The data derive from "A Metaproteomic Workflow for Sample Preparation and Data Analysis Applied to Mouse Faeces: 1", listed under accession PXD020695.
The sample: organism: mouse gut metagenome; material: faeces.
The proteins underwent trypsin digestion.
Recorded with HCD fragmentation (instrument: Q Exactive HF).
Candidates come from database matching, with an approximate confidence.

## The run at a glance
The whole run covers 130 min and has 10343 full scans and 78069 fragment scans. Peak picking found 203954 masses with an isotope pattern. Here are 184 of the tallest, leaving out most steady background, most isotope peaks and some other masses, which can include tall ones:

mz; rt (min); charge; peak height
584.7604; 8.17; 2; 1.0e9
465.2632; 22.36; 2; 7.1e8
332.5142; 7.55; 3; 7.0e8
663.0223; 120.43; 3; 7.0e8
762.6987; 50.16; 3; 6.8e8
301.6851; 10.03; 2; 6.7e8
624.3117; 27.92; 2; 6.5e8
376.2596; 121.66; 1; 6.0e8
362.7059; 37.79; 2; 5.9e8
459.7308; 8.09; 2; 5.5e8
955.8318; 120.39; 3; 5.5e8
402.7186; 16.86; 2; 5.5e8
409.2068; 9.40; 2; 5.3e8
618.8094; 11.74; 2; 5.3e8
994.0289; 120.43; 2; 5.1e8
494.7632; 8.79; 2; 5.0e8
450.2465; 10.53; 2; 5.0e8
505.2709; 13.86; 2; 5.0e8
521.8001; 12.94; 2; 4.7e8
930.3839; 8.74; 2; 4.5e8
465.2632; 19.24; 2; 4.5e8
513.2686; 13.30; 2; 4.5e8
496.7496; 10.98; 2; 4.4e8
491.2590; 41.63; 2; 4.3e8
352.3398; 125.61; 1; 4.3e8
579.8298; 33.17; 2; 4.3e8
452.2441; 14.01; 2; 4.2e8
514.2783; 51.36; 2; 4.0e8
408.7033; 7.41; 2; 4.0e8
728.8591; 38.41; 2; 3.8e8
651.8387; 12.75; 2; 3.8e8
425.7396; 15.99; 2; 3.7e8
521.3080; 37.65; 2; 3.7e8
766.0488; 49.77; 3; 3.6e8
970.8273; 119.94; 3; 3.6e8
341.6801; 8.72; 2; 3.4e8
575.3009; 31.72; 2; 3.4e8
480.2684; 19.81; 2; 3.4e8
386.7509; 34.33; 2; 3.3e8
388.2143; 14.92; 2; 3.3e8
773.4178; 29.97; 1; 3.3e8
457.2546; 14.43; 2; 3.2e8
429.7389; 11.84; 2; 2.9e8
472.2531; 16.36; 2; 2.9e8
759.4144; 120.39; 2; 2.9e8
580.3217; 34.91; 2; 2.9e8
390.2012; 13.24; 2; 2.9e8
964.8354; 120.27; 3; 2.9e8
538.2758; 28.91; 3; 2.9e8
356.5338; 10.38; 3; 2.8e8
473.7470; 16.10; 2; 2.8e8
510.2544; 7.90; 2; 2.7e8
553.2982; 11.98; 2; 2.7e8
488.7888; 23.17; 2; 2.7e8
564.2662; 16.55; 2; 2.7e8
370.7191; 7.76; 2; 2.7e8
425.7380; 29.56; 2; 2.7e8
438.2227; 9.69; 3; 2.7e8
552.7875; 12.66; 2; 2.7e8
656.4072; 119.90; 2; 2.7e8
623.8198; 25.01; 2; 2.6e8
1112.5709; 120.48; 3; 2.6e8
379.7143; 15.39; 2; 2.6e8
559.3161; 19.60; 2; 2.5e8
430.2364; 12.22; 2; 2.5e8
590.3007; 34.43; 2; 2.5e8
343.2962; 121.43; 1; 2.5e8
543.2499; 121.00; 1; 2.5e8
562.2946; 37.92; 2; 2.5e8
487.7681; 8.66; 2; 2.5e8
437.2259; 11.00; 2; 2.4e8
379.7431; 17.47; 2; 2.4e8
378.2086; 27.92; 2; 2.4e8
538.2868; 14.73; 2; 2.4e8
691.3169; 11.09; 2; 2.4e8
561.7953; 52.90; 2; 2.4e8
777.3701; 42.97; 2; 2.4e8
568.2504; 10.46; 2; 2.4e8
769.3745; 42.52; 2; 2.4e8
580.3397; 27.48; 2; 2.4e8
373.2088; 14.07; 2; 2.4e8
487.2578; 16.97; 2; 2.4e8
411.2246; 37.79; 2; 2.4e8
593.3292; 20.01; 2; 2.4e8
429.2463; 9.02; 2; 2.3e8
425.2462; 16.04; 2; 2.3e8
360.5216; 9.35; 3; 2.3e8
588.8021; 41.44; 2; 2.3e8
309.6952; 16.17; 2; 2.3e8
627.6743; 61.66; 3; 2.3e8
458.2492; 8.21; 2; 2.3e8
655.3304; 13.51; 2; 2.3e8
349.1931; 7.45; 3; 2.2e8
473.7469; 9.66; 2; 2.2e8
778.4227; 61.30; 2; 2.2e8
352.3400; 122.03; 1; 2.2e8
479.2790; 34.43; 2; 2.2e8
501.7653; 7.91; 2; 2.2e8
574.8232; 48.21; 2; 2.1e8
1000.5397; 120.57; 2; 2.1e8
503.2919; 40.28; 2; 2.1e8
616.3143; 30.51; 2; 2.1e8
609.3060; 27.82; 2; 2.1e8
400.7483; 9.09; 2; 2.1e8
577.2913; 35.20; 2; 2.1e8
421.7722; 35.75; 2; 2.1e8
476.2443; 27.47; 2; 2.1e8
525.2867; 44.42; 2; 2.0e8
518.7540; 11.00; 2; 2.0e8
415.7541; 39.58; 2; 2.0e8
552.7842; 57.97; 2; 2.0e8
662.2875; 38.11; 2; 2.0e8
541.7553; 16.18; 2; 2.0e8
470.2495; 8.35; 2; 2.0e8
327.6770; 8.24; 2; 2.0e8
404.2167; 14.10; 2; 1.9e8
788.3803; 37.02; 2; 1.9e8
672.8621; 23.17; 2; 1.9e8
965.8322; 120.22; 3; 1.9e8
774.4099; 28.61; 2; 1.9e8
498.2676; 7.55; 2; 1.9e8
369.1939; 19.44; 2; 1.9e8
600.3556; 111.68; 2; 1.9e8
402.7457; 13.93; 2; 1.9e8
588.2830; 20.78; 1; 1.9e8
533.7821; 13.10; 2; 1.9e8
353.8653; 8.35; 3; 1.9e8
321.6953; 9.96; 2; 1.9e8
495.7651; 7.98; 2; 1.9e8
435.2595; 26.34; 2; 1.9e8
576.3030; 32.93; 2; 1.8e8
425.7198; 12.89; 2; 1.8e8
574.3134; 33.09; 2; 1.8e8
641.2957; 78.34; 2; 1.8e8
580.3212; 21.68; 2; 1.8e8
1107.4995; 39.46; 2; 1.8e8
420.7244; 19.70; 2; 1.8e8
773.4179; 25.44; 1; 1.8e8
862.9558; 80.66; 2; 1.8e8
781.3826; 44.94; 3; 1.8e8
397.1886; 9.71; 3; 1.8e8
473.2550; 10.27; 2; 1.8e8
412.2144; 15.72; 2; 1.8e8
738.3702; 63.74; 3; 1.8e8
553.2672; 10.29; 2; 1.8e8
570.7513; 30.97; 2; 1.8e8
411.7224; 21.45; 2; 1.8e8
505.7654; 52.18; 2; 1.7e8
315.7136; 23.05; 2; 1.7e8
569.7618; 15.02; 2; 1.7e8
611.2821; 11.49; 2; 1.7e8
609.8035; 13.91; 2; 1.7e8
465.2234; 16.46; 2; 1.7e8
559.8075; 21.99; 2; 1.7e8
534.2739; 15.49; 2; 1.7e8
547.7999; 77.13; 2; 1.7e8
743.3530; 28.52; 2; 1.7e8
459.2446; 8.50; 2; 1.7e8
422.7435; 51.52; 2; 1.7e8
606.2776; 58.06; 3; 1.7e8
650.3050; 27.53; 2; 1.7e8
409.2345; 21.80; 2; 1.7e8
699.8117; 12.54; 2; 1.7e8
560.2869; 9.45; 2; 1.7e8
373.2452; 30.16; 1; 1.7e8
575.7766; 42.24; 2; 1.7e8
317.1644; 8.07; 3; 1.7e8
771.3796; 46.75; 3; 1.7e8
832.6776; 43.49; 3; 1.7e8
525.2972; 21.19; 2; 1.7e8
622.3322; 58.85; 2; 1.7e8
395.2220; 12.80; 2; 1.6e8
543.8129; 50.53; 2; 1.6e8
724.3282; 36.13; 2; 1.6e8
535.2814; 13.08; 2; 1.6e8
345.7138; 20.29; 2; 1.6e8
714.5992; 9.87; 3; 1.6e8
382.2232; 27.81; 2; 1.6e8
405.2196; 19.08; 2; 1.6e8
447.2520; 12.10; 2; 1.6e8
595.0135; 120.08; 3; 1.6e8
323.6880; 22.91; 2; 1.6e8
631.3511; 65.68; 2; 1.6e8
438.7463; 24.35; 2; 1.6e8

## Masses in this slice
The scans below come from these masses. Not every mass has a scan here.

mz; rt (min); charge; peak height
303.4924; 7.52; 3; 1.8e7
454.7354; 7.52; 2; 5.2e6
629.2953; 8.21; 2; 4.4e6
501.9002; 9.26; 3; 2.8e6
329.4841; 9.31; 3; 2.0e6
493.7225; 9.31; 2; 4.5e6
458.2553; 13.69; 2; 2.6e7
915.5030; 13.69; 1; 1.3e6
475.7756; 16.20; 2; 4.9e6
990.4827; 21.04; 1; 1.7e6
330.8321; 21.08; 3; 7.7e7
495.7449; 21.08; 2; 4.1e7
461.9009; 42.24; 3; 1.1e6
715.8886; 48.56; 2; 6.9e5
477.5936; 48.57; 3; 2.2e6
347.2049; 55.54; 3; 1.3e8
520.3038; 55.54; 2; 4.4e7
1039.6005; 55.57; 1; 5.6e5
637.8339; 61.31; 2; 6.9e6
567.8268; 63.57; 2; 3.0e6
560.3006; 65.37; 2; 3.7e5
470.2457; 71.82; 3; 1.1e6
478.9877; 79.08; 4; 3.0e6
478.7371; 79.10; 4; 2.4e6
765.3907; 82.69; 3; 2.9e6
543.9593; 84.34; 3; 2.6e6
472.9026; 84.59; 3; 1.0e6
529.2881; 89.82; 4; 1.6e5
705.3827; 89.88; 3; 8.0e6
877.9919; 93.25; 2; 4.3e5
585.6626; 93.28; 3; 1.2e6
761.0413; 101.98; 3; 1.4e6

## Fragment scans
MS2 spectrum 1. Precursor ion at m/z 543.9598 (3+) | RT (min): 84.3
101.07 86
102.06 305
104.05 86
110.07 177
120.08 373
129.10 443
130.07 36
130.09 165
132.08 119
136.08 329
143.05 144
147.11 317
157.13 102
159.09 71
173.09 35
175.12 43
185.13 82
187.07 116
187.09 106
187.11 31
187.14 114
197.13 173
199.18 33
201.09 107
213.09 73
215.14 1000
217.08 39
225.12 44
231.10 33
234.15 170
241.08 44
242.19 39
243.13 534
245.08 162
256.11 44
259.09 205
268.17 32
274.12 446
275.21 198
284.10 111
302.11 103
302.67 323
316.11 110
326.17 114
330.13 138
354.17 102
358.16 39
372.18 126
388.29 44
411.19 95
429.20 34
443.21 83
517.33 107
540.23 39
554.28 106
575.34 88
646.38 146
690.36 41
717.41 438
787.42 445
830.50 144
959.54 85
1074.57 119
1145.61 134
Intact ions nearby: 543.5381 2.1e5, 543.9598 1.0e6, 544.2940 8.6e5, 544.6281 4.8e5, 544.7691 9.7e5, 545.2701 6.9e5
Ranked matches: {"LEELADEIAEEIKK": "99%"}
Marked peaks: 147.11 = y1 | 275.21 = y2 | 388.29 = y3 | 517.33 = y4 | 646.38 = y5 | 717.41 = y6 | 830.50 = y7 | 959.54 = y8 | 1074.57 = y9 | 1145.61 = y10 | 243.13 = b2 | 372.18 = b3 | 129.10 = y1-H2O | 130.09 = y1-NH3 | 225.12 = b2-H2O | 354.17 = b3-H2O | 215.14 = a2 | 316.11 = internal-ADE | 330.13 = internal-AEE | 358.16 = internal-DEI | 429.20 = internal-ELAD | 443.21 = internal-EELA | 102.06 = imm E

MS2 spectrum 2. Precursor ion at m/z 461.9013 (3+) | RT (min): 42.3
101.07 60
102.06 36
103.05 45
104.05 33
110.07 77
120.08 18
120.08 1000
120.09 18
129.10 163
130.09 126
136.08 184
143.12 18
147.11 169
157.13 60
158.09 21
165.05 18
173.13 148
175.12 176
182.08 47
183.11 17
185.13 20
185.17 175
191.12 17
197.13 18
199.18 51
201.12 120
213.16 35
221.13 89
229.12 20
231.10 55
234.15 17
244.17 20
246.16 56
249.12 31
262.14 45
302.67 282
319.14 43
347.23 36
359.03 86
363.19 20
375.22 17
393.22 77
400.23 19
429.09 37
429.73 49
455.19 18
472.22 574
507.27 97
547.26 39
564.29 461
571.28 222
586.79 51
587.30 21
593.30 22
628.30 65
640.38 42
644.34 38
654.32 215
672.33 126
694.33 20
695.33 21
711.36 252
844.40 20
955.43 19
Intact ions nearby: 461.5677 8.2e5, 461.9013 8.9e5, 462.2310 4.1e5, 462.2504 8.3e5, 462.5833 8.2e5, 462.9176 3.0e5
Ranked matches: {"READVTFGNFAR at M+1": "99%"}
Marked peaks: 175.12 = y1 | 246.16 = y2 | 393.22 = y3 | 507.27 = y4 | 564.29 = y5 | 711.36 = y6 | 472.22 = b4 | 571.28 = b5 | 672.33 = b6 | 158.09 = y1-NH3 | 547.26 = y5-NH3 | 694.33 = y6-NH3 | 455.19 = b4-NH3 | 654.32 = b6-H2O | 644.34 = a6 | 173.13 = internal-VT-CO | 183.11 = internal-VT-H2O | 201.12 = internal-VT | 221.13 = internal-TF-CO | 249.12 = internal-TF | 319.14 = internal-FGN | 102.06 = imm E | 120.08 = imm F | 695.33 = y6-NH3 iso1

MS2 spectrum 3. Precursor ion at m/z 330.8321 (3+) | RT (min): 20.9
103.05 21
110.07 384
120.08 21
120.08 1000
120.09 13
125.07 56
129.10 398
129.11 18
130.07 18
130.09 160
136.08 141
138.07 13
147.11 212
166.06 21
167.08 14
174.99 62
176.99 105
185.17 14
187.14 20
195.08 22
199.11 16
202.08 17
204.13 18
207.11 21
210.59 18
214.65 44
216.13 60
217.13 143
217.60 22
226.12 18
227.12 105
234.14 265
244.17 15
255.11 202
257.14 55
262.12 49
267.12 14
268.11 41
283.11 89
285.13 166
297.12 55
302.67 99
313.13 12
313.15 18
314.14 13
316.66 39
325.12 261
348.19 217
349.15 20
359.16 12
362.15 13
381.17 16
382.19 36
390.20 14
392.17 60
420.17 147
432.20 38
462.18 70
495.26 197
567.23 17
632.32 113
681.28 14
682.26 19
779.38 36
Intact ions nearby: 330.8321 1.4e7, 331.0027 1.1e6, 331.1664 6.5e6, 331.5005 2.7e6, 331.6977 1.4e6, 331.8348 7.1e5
Ranked matches: {"NPFHFNSK": "99%"}
Marked peaks: 147.11 = y1 | 234.14 = y2 | 348.19 = y3 | 495.26 = y4 | 632.32 = y5 | 316.66 = y5²⁺ | 779.38 = y6 | 390.20 = y6²⁺ | 129.10 = y1-H2O | 130.09 = y1-NH3 | 216.13 = y2-H2O | 195.08 = b2-NH3 | 313.15 = b5-H2O²⁺ | 202.08 = internal-NS | 257.14 = internal-FH-CO | 262.12 = internal-FN | 285.13 = internal-FH | 349.15 = internal-FNS | 382.19 = internal-PFH | 432.20 = internal-FHF | 110.07 = imm H | 120.08 = imm F

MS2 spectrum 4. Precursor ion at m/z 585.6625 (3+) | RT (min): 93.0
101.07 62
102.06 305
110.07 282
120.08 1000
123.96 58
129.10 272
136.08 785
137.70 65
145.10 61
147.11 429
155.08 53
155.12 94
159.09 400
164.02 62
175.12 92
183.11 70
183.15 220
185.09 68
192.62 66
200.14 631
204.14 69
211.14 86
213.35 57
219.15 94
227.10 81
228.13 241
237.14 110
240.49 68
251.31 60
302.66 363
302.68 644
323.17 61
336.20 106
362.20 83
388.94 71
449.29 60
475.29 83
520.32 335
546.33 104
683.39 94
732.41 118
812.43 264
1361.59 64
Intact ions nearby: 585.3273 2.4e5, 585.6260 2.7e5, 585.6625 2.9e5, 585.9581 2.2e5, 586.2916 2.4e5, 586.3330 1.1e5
Ranked matches: {"HVVIAYEPLWAIGTGK at M+1": "99%"}
Marked peaks: 147.11 = y1 | 204.14 = y2 | 362.20 = y4 | 475.29 = y5 | 546.33 = y6 | 732.41 = y7 | 237.14 = b2 | 336.20 = b3 | 449.29 = b4 | 520.32 = b5 | 683.39 = b6 | 812.43 = b7 | 129.10 = y1-H2O | 102.06 = imm E | 110.07 = imm H | 136.08 = imm Y | 159.09 = imm W

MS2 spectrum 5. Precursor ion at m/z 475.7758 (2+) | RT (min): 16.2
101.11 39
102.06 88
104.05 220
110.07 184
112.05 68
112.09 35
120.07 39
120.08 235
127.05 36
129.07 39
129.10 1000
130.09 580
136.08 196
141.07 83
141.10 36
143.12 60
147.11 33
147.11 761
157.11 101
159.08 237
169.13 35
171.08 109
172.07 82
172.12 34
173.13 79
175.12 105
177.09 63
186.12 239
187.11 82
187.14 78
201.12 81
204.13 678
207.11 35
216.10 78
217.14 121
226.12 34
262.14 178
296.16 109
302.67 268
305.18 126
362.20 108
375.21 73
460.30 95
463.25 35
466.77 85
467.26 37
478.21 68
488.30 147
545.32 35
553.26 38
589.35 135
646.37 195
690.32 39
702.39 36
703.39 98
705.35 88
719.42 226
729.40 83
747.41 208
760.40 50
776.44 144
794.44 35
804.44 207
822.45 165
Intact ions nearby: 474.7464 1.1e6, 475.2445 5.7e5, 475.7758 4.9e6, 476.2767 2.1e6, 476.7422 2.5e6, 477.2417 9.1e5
Ranked matches: {"RFALTGTGK": "99%"}
Marked peaks: 147.11 = y1 | 204.13 = y2 | 305.18 = y3 | 362.20 = y4 | 463.25 = y5 | 794.44 = y8 | 375.21 = b3 | 488.30 = b4 | 589.35 = b5 | 646.37 = b6 | 747.41 = b7 | 804.44 = b8 | 129.10 = y1-H2O | 130.09 = y1-NH3 | 186.12 = y2-H2O | 187.11 = y2-NH3 | 729.40 = b7-H2O | 460.30 = a4 | 719.42 = a7 | 776.44 = a8 | 466.77 = precursor-H2O²⁺ | 467.26 = precursor-NH3²⁺ | 141.07 = internal-TG-H2O | 159.08 = internal-TG | 216.10 = internal-GTG | 101.11 = imm K | 112.09 = imm R-NH3 | 120.08 = imm F

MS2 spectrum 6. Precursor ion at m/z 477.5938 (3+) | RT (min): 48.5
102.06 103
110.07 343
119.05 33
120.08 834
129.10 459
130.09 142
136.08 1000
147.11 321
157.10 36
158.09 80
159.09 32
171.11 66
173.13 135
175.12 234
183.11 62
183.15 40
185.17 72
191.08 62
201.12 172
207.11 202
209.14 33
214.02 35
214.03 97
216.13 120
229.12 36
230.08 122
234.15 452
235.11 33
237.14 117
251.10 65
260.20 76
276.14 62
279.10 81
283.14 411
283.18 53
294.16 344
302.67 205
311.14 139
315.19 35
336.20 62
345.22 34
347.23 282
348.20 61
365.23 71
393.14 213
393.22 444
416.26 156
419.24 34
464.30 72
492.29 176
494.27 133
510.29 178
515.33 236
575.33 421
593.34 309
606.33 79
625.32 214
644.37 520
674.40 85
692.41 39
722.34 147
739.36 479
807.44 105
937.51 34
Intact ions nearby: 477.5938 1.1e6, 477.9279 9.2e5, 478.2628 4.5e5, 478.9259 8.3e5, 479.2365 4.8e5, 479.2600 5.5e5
Ranked matches: {"GVHVVTVNDYLSK": "99%"}
Marked peaks: 147.11 = y1 | 234.15 = y2 | 347.23 = y3 | 510.29 = y4 | 625.32 = y5 | 739.36 = y6 | 157.10 = b2 | 294.16 = b3 | 393.22 = b4 | 492.29 = b5 | 593.34 = b6 | 692.41 = b7 | 130.09 = y1-NH3 | 216.13 = y2-H2O | 722.34 = y6-NH3 | 276.14 = b3-H2O | 575.33 = b6-H2O | 674.40 = b7-H2O | 129.10 = a2 | 365.23 = a4 | 464.30 = a5 | 173.13 = internal-VT-CO | 183.11 = internal-VT-H2O | 201.12 = internal-VT | 209.14 = internal-VH-CO | 230.08 = internal-ND | 237.14 = internal-VH | 251.10 = internal-DY-CO | 279.10 = internal-DY | 336.20 = internal-VHV | 393.14 = internal-NDY | 110.07 = imm H | 136.08 = imm Y

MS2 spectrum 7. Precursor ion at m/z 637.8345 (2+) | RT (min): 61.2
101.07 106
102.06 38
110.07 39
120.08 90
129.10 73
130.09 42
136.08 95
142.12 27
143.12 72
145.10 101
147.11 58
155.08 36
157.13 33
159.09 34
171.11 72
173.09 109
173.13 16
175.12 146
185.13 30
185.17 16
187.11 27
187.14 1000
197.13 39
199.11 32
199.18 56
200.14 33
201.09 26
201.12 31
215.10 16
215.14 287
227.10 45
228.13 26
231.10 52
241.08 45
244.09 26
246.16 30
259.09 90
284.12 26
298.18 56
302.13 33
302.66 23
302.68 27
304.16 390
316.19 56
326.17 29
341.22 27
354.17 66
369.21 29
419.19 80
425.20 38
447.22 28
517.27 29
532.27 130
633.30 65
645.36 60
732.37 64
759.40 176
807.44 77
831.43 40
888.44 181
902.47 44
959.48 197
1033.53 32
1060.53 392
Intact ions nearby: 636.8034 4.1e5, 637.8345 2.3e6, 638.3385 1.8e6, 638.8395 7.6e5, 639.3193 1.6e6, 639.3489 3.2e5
Ranked matches: {"TLTAENILDER": "99%"}
Marked peaks: 175.12 = y1 | 304.16 = y2 | 419.19 = y3 | 532.27 = y4 | 645.36 = y5 | 759.40 = y6 | 888.44 = y7 | 959.48 = y8 | 1060.53 = y9 | 215.14 = b2 | 316.19 = b3 | 197.13 = b2-H2O | 298.18 = b3-H2O | 369.21 = b4-H2O | 187.14 = a2 | 145.10 = internal-TA-CO | 155.08 = internal-TA-H2O | 173.09 = internal-TA | 200.14 = internal-NI-CO | 201.09 = internal-AE | 228.13 = internal-NI | 244.09 = internal-EN | 284.12 = internal-TAE-H2O | 302.13 = internal-TAE | 341.22 = internal-NIL | 102.06 = imm E

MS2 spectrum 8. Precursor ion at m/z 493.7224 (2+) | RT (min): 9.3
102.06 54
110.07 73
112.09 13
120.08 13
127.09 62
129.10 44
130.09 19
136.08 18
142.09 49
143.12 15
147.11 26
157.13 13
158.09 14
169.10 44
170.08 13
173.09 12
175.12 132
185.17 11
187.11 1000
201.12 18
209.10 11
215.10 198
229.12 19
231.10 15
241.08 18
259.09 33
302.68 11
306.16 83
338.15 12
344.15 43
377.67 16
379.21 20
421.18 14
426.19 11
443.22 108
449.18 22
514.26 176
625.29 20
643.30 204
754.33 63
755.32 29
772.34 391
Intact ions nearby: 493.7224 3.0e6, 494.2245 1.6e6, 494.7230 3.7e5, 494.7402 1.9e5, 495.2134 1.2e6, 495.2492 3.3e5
Ranked matches: {"DVEEAHMR": "99%"}
Marked peaks: 175.12 = y1 | 306.16 = y2 | 443.22 = y3 | 514.26 = y4 | 643.30 = y5 | 772.34 = y6 | 215.10 = b2 | 344.15 = b3 | 158.09 = y1-NH3 | 426.19 = y3-NH3 | 625.29 = y5-H2O | 754.33 = y6-H2O | 755.32 = y6-NH3 | 377.67 = y6-H2O²⁺ | 187.11 = a2 | 201.12 = internal-VE-CO | 209.10 = internal-AH | 229.12 = internal-VE | 231.10 = internal-EE-CO | 241.08 = internal-EE-H2O | 259.09 = internal-EE | 338.15 = internal-EAH | 102.06 = imm E | 110.07 = imm H | 112.09 = imm R-NH3

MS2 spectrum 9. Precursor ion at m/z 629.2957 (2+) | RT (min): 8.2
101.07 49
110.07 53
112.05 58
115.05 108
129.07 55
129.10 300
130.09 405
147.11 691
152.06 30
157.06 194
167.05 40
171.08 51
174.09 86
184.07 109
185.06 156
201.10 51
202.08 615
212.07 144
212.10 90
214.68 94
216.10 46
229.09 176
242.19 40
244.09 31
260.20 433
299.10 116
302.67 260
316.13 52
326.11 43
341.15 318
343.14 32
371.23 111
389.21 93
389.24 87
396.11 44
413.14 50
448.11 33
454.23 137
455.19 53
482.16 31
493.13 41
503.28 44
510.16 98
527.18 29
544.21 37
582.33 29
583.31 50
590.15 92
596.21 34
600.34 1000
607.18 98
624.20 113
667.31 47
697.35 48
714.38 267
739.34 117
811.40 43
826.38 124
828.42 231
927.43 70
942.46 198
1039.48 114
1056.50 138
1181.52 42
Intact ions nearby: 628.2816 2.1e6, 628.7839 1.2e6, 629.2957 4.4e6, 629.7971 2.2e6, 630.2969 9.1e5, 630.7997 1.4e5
Ranked matches: {"SNNNNNPNEIK": "99%"}
Marked peaks: 147.11 = y1 | 260.20 = y2 | 389.24 = y3 | 503.28 = y4 | 600.34 = y5 | 714.38 = y6 | 828.42 = y7 | 942.46 = y8 | 1056.50 = y9 | 202.08 = b2 | 316.13 = b3 | 544.21 = b5 | 129.10 = y1-H2O | 130.09 = y1-NH3 | 242.19 = y2-H2O | 371.23 = y3-H2O | 582.33 = y5-H2O | 583.31 = y5-NH3 | 697.35 = y6-NH3 | 811.40 = y7-NH3 | 1039.48 = y9-NH3 | 184.07 = b2-H2O | 185.06 = b2-NH3 | 299.10 = b3-NH3 | 413.14 = b4-NH3 | 527.18 = b5-NH3 | 174.09 = a2 | 201.10 = internal-NN-CO | 212.10 = internal-NP | 216.10 = internal-NE-CO | 229.09 = internal-NN | 244.09 = internal-NE | 341.15 = internal-PNE | 343.14 = internal-NNN | 454.23 = internal-PNEI | 455.19 = internal-NPNE

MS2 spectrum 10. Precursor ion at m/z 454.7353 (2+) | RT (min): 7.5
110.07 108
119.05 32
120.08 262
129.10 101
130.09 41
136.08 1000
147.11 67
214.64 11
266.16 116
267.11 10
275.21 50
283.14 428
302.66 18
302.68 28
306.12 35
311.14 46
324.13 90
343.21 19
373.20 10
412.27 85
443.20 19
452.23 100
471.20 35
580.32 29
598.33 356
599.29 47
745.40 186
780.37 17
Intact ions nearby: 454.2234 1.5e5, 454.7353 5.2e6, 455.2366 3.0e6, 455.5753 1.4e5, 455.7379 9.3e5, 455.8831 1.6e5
Ranked matches: {"YFGEHKK": "99%"}
Marked peaks: 147.11 = y1 | 275.21 = y2 | 412.27 = y3 | 598.33 = y5 | 745.40 = y6 | 373.20 = y6²⁺ | 311.14 = b2 | 129.10 = y1-H2O | 130.09 = y1-NH3 | 580.32 = y5-H2O | 283.14 = a2 | 266.16 = internal-HK | 267.11 = internal-EH | 306.12 = internal-GEH-H2O | 324.13 = internal-GEH | 452.23 = internal-GEHK | 471.20 = internal-FGEH | 110.07 = imm H | 120.08 = imm F | 136.08 = imm Y

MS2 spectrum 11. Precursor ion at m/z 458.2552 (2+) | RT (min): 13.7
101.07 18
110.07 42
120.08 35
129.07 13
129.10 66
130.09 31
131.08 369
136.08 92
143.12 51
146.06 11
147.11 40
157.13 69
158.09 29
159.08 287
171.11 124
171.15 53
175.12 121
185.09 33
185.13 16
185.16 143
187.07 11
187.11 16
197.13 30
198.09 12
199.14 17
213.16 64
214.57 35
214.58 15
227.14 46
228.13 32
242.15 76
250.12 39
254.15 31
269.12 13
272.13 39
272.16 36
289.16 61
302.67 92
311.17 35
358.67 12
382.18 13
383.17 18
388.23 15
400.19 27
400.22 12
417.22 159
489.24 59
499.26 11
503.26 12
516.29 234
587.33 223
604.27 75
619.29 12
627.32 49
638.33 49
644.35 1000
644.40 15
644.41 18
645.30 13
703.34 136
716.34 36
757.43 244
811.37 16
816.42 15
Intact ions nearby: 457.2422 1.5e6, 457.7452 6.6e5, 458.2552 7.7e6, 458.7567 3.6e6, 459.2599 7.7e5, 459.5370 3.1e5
Ranked matches: {"SALGAVQNR": "99%"}
Marked peaks: 175.12 = y1 | 289.16 = y2 | 417.22 = y3 | 516.29 = y4 | 587.33 = y5 | 644.35 = y6 | 757.43 = y7 | 159.08 = b2 | 272.16 = b3 | 400.22 = b5 | 158.09 = y1-NH3 | 272.13 = y2-NH3 | 400.19 = y3-NH3 | 499.26 = y4-NH3 | 627.32 = y6-NH3 | 254.15 = b3-H2O | 311.17 = b4-H2O | 131.08 = a2 | 129.07 = internal-GA | 143.12 = internal-LG-CO | 157.13 = internal-AL-CO | 171.11 = internal-LG | 185.13 = internal-AL | 228.13 = internal-VQ | 242.15 = internal-ALG | 101.07 = imm Q

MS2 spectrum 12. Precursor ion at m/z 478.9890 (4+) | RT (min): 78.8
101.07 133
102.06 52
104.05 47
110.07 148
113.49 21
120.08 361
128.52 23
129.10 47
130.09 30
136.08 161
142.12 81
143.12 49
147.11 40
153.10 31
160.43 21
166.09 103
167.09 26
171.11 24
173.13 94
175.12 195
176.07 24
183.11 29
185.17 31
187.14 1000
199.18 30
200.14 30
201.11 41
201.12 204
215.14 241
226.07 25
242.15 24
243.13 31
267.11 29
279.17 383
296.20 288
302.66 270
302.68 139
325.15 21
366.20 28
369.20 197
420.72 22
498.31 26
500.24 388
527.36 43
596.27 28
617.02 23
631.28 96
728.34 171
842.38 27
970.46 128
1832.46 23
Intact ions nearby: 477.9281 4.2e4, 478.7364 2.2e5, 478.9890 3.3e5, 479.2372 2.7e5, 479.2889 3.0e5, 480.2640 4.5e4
Ranked matches: {"LTVDNLHEFNPMMGHR at M+2": "85%"}
Marked peaks: 175.12 = y1 | 369.20 = y3 | 500.24 = y4 | 631.28 = y5 | 728.34 = y6 | 842.38 = y7 | 215.14 = b2 | 296.20 = b3-H2O | 187.14 = a2 | 173.13 = internal-TV-CO | 183.11 = internal-TV-H2O | 201.12 = internal-TV | 267.11 = internal-HE | 102.06 = imm E | 104.05 = imm M | 110.07 = imm H | 120.08 = imm F

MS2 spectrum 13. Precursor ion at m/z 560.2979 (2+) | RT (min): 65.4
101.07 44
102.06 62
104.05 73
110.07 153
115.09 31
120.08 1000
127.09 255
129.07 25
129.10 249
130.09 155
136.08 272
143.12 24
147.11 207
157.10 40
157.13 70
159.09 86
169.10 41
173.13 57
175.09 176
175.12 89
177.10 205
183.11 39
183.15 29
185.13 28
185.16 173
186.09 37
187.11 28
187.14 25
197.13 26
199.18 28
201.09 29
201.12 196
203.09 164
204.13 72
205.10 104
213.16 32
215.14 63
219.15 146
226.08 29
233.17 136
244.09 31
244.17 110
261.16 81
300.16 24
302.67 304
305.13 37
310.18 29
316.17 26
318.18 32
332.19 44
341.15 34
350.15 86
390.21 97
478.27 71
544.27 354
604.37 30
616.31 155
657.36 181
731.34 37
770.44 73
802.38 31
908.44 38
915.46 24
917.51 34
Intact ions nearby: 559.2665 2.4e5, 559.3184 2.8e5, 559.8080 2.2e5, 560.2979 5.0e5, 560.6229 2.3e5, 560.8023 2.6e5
Ranked matches: {"AMFILPDQGK": "99%"}
Marked peaks: 147.11 = y1 | 204.13 = y2 | 332.19 = y3 | 544.27 = y5 | 657.36 = y6 | 770.44 = y7 | 917.51 = y8 | 203.09 = b2 | 350.15 = b3 | 129.10 = y1-H2O | 130.09 = y1-NH3 | 187.11 = y2-NH3 | 175.09 = a2 | 341.15 = internal-PDQ | 101.07 = imm Q | 104.05 = imm M | 120.08 = imm F

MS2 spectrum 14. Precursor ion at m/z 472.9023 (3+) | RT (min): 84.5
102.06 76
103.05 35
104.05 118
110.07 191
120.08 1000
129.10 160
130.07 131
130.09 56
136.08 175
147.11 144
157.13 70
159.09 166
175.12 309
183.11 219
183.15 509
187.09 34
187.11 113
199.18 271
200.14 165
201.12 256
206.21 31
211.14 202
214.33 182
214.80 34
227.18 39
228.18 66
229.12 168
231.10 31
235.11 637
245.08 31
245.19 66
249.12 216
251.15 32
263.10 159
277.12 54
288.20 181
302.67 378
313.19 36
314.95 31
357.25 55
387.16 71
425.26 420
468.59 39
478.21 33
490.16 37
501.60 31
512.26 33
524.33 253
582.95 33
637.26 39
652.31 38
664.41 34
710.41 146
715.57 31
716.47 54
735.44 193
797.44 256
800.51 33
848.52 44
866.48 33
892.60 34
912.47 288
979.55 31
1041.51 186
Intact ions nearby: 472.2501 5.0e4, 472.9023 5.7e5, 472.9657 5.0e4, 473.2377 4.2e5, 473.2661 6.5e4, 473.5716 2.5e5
Ranked matches: {"IDFEDSWVHLR": "99%"}
Marked peaks: 175.12 = y1 | 288.20 = y2 | 425.26 = y3 | 524.33 = y4 | 710.41 = y5 | 797.44 = y6 | 912.47 = y7 | 1041.51 = y8 | 652.31 = y10²⁺ | 229.12 = b2 | 512.26 = y8-H2O²⁺ | 201.12 = a2 | 235.11 = internal-DF-CO | 245.08 = internal-ED | 249.12 = internal-FE-CO | 251.15 = internal-HL | 263.10 = internal-DF | 277.12 = internal-FE | 102.06 = imm E | 110.07 = imm H | 120.08 = imm F | 159.09 = imm W

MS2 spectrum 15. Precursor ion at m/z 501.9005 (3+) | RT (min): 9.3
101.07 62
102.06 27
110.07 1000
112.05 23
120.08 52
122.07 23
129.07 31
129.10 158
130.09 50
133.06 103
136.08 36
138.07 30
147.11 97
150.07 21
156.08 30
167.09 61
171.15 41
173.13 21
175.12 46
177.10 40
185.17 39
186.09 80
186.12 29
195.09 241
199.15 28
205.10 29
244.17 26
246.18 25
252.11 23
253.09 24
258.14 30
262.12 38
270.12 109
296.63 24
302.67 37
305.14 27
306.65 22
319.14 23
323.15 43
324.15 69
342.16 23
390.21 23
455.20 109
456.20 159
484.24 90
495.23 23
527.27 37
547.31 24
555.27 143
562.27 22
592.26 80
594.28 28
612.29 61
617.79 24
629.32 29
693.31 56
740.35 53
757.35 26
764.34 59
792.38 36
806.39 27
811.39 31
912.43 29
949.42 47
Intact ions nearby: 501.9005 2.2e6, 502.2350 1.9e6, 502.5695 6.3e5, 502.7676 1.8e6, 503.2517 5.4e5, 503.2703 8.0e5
Ranked matches: {"HGFGGVGQATHGQHN": "99%"}
Marked peaks: 133.06 = y1 | 270.12 = y2 | 455.20 = y4 | 592.26 = y5 | 296.63 = y5²⁺ | 693.31 = y6 | 764.34 = y7 | 949.42 = y9 | 195.09 = b2 | 342.16 = b3 | 456.20 = b5 | 555.27 = b6 | 612.29 = b7 | 306.65 = b7²⁺ | 740.35 = b8 | 811.39 = b9 | 912.43 = b10 | 617.79 = b13²⁺ | 252.11 = y2-H2O | 253.09 = y2-NH3 | 324.15 = b3-H2O | 594.28 = b7-H2O | 167.09 = a2 | 527.27 = a6 | 177.10 = internal-GF-CO | 186.09 = internal-GQ | 205.10 = internal-GF | 262.12 = internal-GFG | 319.14 = internal-GFGG | 323.15 = internal-HGQ | 101.07 = imm Q | 110.07 = imm H | 120.08 = imm F

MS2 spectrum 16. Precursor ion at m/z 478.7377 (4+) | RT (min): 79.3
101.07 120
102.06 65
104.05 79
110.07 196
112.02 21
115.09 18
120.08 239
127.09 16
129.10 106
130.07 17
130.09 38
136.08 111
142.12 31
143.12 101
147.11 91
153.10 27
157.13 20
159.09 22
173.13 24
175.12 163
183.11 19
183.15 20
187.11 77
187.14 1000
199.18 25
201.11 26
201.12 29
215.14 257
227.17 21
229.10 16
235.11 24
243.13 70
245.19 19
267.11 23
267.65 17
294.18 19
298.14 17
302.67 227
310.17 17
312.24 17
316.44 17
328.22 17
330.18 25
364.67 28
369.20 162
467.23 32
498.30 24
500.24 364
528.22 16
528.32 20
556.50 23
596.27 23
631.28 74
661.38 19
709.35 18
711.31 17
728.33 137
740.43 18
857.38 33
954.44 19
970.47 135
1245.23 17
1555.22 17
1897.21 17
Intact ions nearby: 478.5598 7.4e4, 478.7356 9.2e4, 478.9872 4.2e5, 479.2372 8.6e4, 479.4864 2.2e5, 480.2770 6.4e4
Ranked matches: {"LTVDNLHEFNPMMGHR at M+1": "80%"}
Marked peaks: 175.12 = y1 | 369.20 = y3 | 500.24 = y4 | 631.28 = y5 | 728.33 = y6 | 364.67 = y6²⁺ | 215.14 = b2 | 711.31 = y6-NH3 | 187.14 = a2 | 173.13 = internal-TV-CO | 183.11 = internal-TV-H2O | 201.11 = internal-PM-CO | 201.12 = internal-TV | 229.10 = internal-PM | 267.11 = internal-HE | 528.22 = internal-HEFN | 102.06 = imm E | 104.05 = imm M | 110.07 = imm H | 120.08 = imm F

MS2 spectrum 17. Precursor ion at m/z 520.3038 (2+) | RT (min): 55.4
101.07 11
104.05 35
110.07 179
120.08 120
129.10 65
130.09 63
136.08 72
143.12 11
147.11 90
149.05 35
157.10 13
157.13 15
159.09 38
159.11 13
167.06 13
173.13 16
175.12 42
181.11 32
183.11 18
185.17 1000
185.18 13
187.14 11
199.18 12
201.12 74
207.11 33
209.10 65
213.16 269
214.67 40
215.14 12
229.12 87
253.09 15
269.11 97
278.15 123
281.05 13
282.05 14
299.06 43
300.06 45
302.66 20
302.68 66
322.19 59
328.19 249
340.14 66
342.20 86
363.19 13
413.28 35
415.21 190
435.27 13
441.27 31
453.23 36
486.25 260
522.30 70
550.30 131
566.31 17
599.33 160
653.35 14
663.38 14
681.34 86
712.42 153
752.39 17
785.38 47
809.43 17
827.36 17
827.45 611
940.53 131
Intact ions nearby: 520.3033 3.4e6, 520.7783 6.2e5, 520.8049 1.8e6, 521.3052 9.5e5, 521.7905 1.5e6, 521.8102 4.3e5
Ranked matches: {"VLDIISHSR": "90%"}
Marked peaks: 175.12 = y1 | 486.25 = y4 | 599.33 = y5 | 712.42 = y6 | 827.45 = y7 | 940.53 = y8 | 213.16 = b2 | 328.19 = b3 | 441.27 = b4 | 809.43 = y7-H2O | 185.17 = a2 | 173.13 = internal-IS-CO | 183.11 = internal-IS-H2O | 201.12 = internal-IS | 229.12 = internal-LD | 342.20 = internal-LDI | 110.07 = imm H

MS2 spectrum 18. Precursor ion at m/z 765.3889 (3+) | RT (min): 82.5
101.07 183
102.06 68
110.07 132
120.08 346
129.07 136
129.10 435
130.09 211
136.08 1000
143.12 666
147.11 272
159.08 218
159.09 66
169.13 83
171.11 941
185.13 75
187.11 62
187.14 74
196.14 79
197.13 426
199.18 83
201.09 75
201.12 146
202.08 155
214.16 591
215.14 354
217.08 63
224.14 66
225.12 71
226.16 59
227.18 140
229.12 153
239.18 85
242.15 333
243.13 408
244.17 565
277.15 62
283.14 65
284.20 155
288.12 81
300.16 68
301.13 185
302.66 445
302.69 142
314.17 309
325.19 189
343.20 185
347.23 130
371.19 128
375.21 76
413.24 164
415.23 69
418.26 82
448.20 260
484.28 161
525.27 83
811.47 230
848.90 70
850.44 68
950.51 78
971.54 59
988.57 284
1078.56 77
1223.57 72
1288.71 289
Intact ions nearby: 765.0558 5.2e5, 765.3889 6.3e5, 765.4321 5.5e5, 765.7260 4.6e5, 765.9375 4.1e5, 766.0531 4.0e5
Ranked matches: {"AVIEALSDSFAAYRPASEGNPK at M+1": "90%"}
Marked peaks: 147.11 = y1 | 244.17 = y2 | 415.23 = y4 | 848.90 = y16²⁺ | 171.11 = b2 | 284.20 = b3 | 413.24 = b4 | 484.28 = b5 | 129.10 = y1-H2O | 130.09 = y1-NH3 | 226.16 = y2-H2O | 143.12 = a2 | 288.12 = internal-ASE | 314.17 = internal-IEA | 102.06 = imm E | 120.08 = imm F | 136.08 = imm Y

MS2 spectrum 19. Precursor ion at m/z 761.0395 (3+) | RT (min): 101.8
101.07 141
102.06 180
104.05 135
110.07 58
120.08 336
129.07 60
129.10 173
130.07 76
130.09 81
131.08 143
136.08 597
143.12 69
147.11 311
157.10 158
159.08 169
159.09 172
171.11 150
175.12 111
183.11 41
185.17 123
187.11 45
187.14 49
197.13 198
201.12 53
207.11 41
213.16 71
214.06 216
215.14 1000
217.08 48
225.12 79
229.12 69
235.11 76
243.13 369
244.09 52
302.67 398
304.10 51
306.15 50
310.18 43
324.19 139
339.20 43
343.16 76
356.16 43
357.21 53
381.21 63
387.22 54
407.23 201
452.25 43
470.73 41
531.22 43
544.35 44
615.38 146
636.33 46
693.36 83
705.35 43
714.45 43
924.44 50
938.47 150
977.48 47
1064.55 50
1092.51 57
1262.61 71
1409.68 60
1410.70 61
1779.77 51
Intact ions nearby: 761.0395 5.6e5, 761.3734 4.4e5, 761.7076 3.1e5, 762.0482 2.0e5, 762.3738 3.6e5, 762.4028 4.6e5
Ranked matches: {"EIVGADGMVFGLDHFGASAPYK": "90%"}
Marked peaks: 147.11 = y1 | 310.18 = y2 | 407.23 = y3 | 636.33 = y6 | 693.36 = y7 | 977.48 = y9 | 1092.51 = y10 | 1262.61 = y12 | 1409.68 = y13 | 705.35 = y13²⁺ | 243.13 = b2 | 129.10 = y1-H2O | 130.09 = y1-NH3 | 225.12 = b2-H2O | 324.19 = b3-H2O | 381.21 = b4-H2O | 452.25 = b5-H2O | 102.06 = a1 | 215.14 = a2 | 101.07 = internal-GA-CO | 129.07 = internal-GA | 131.08 = internal-AS-CO | 143.12 = internal-GL-CO | 157.10 = internal-VG | 159.08 = internal-AS | 171.11 = internal-GL | 185.17 = internal-IV-CO | 201.12 = internal-LD-CO | 213.16 = internal-IV | 229.12 = internal-LD | 244.09 = internal-GAD | 304.10 = internal-DGM | 343.16 = internal-VGAD | 104.05 = imm M | 110.07 = imm H | 120.08 = imm F | 136.08 = imm Y | 1410.70 = y13 iso1

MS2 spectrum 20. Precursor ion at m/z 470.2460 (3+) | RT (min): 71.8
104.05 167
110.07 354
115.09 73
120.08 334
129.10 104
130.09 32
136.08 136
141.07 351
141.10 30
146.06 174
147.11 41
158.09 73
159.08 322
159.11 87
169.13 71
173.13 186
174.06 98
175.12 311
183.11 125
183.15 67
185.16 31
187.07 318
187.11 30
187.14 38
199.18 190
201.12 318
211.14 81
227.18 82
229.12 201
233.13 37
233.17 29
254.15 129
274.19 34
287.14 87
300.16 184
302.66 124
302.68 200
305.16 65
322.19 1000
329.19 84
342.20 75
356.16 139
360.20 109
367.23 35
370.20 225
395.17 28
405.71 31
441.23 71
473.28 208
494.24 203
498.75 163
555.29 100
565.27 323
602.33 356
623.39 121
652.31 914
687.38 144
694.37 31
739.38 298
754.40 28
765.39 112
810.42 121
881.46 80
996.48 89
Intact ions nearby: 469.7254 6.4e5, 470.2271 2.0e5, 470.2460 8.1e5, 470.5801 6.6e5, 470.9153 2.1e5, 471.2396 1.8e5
Ranked matches: {"ADLLDAAHELANR": "99%"}
Marked peaks: 175.12 = y1 | 360.20 = y3 | 473.28 = y4 | 602.33 = y5 | 739.38 = y6 | 370.20 = y6²⁺ | 810.42 = y7 | 405.71 = y7²⁺ | 881.46 = y8 | 441.23 = y8²⁺ | 996.48 = y9 | 498.75 = y9²⁺ | 555.29 = y10²⁺ | 187.07 = b2 | 300.16 = b3 | 158.09 = y1-NH3 | 159.08 = a2 | 342.20 = internal-DLL | 395.17 = internal-DAAH | 110.07 = imm H

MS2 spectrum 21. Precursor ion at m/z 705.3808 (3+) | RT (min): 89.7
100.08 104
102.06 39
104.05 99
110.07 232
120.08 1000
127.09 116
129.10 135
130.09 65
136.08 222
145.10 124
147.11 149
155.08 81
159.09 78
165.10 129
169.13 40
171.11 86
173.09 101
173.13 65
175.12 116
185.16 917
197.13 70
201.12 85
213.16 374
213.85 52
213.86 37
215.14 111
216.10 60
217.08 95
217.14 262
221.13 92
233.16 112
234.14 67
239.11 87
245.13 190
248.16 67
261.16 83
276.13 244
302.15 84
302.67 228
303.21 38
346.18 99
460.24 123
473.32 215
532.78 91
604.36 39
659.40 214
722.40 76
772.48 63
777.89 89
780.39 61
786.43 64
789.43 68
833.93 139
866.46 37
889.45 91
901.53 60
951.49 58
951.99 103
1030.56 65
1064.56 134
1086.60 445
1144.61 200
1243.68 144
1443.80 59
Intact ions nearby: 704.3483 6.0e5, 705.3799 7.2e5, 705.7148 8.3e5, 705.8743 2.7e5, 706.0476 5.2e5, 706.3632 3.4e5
Ranked matches: {"VLTDNGASIVNEEIWGLRK": "99%"}
Marked peaks: 147.11 = y1 | 303.21 = y2 | 473.32 = y4 | 659.40 = y5 | 772.48 = y6 | 901.53 = y7 | 1030.56 = y8 | 1144.61 = y9 | 1243.68 = y10 | 1443.80 = y12 | 722.40 = y12²⁺ | 786.43 = y14²⁺ | 951.49 = y17²⁺ | 213.16 = b2 | 129.10 = y1-H2O | 130.09 = y1-NH3 | 185.16 = a2 | 216.10 = internal-GAS | 102.06 = imm E | 159.09 = imm W | 951.99 = y17²⁺ iso1

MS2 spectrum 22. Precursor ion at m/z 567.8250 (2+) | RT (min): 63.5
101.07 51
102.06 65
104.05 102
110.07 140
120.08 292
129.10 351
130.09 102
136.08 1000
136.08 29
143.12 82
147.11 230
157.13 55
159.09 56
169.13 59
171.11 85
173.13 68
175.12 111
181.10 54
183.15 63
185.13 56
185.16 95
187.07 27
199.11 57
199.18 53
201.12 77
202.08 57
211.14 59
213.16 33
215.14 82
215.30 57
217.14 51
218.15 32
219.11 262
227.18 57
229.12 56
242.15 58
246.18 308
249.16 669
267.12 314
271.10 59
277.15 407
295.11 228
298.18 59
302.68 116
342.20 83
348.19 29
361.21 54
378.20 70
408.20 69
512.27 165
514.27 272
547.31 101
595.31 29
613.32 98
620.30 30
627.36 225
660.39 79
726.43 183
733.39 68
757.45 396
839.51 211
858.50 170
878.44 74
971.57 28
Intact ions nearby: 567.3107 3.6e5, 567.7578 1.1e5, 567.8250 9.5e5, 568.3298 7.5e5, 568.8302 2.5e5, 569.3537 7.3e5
Ranked matches: {"YLTPLSVDVK": "99%"}
Marked peaks: 147.11 = y1 | 246.18 = y2 | 361.21 = y3 | 547.31 = y5 | 660.39 = y6 | 757.45 = y7 | 858.50 = y8 | 971.57 = y9 | 277.15 = b2 | 378.20 = b3 | 129.10 = y1-H2O | 130.09 = y1-NH3 | 249.16 = a2 | 171.11 = internal-TP-CO | 173.13 = internal-LS-CO | 181.10 = internal-TP-H2O | 183.15 = internal-PL-CO | 199.11 = internal-TP | 201.12 = internal-LS | 211.14 = internal-PL | 215.14 = internal-LT | 298.18 = internal-PLS | 512.27 = internal-PLSVD | 136.08 = imm Y

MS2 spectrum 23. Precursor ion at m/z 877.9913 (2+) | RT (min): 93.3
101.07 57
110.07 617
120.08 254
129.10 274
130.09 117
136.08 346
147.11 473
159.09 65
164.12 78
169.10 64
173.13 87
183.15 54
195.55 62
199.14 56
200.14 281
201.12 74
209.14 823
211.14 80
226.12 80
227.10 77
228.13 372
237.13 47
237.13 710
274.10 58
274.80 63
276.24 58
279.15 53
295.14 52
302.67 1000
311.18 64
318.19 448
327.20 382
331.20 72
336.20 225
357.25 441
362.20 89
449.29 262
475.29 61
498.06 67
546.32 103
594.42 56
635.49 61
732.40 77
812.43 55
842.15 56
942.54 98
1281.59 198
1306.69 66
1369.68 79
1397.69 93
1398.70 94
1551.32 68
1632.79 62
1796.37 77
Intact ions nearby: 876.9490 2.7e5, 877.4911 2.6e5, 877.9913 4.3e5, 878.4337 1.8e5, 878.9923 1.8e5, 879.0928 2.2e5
Ranked matches: {"HVVIAYEPLWAIGTGK at M+1": "99%"}
Marked peaks: 147.11 = y1 | 362.20 = y4 | 475.29 = y5 | 546.32 = y6 | 732.40 = y7 | 942.54 = y9 | 237.13 = b2 | 336.20 = b3 | 449.29 = b4 | 812.43 = b7 | 129.10 = y1-H2O | 130.09 = y1-NH3 | 318.19 = b3-H2O | 209.14 = a2 | 183.15 = internal-PL-CO | 199.14 = internal-VV | 211.14 = internal-PL | 227.10 = internal-EP | 110.07 = imm H | 136.08 = imm Y | 159.09 = imm W

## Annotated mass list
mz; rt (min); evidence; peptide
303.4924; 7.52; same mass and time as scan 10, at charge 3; YFGEHKK
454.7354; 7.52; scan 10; YFGEHKK
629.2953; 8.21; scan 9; SNNNNNPNEIK
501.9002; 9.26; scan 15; HGFGGVGQATHGQHN
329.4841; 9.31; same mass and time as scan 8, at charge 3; DVEEAHMR
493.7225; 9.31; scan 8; DVEEAHMR
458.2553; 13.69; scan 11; SALGAVQNR
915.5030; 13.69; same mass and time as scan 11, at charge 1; SALGAVQNR
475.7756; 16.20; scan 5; RFALTGTGK
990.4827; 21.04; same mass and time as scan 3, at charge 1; NPFHFNSK
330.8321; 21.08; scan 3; NPFHFNSK
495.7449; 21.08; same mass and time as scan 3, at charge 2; NPFHFNSK
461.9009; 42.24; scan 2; READVTFGNFAR at M+1
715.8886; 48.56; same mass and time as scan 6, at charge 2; GVHVVTVNDYLSK
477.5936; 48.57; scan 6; GVHVVTVNDYLSK
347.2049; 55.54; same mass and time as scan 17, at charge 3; VLDIISHSR
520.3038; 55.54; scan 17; VLDIISHSR
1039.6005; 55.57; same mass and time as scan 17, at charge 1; VLDIISHSR
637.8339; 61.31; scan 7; TLTAENILDER
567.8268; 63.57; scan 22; YLTPLSVDVK
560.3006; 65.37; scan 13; AMFILPDQGK
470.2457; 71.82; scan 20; ADLLDAAHELANR
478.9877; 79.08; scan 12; LTVDNLHEFNPMMGHR at M+2
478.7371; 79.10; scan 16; LTVDNLHEFNPMMGHR at M+1 (uncertain)
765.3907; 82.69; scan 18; AVIEALSDSFAAYRPASEGNPK at M+1
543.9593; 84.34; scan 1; LEELADEIAEEIKK
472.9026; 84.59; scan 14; IDFEDSWVHLR
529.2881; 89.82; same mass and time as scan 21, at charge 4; VLTDNGASIVNEEIWGLRK
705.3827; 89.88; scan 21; VLTDNGASIVNEEIWGLRK
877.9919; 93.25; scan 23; HVVIAYEPLWAIGTGK at M+1
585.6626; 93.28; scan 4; HVVIAYEPLWAIGTGK at M+1
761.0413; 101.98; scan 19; EIVGADGMVFGLDHFGASAPYK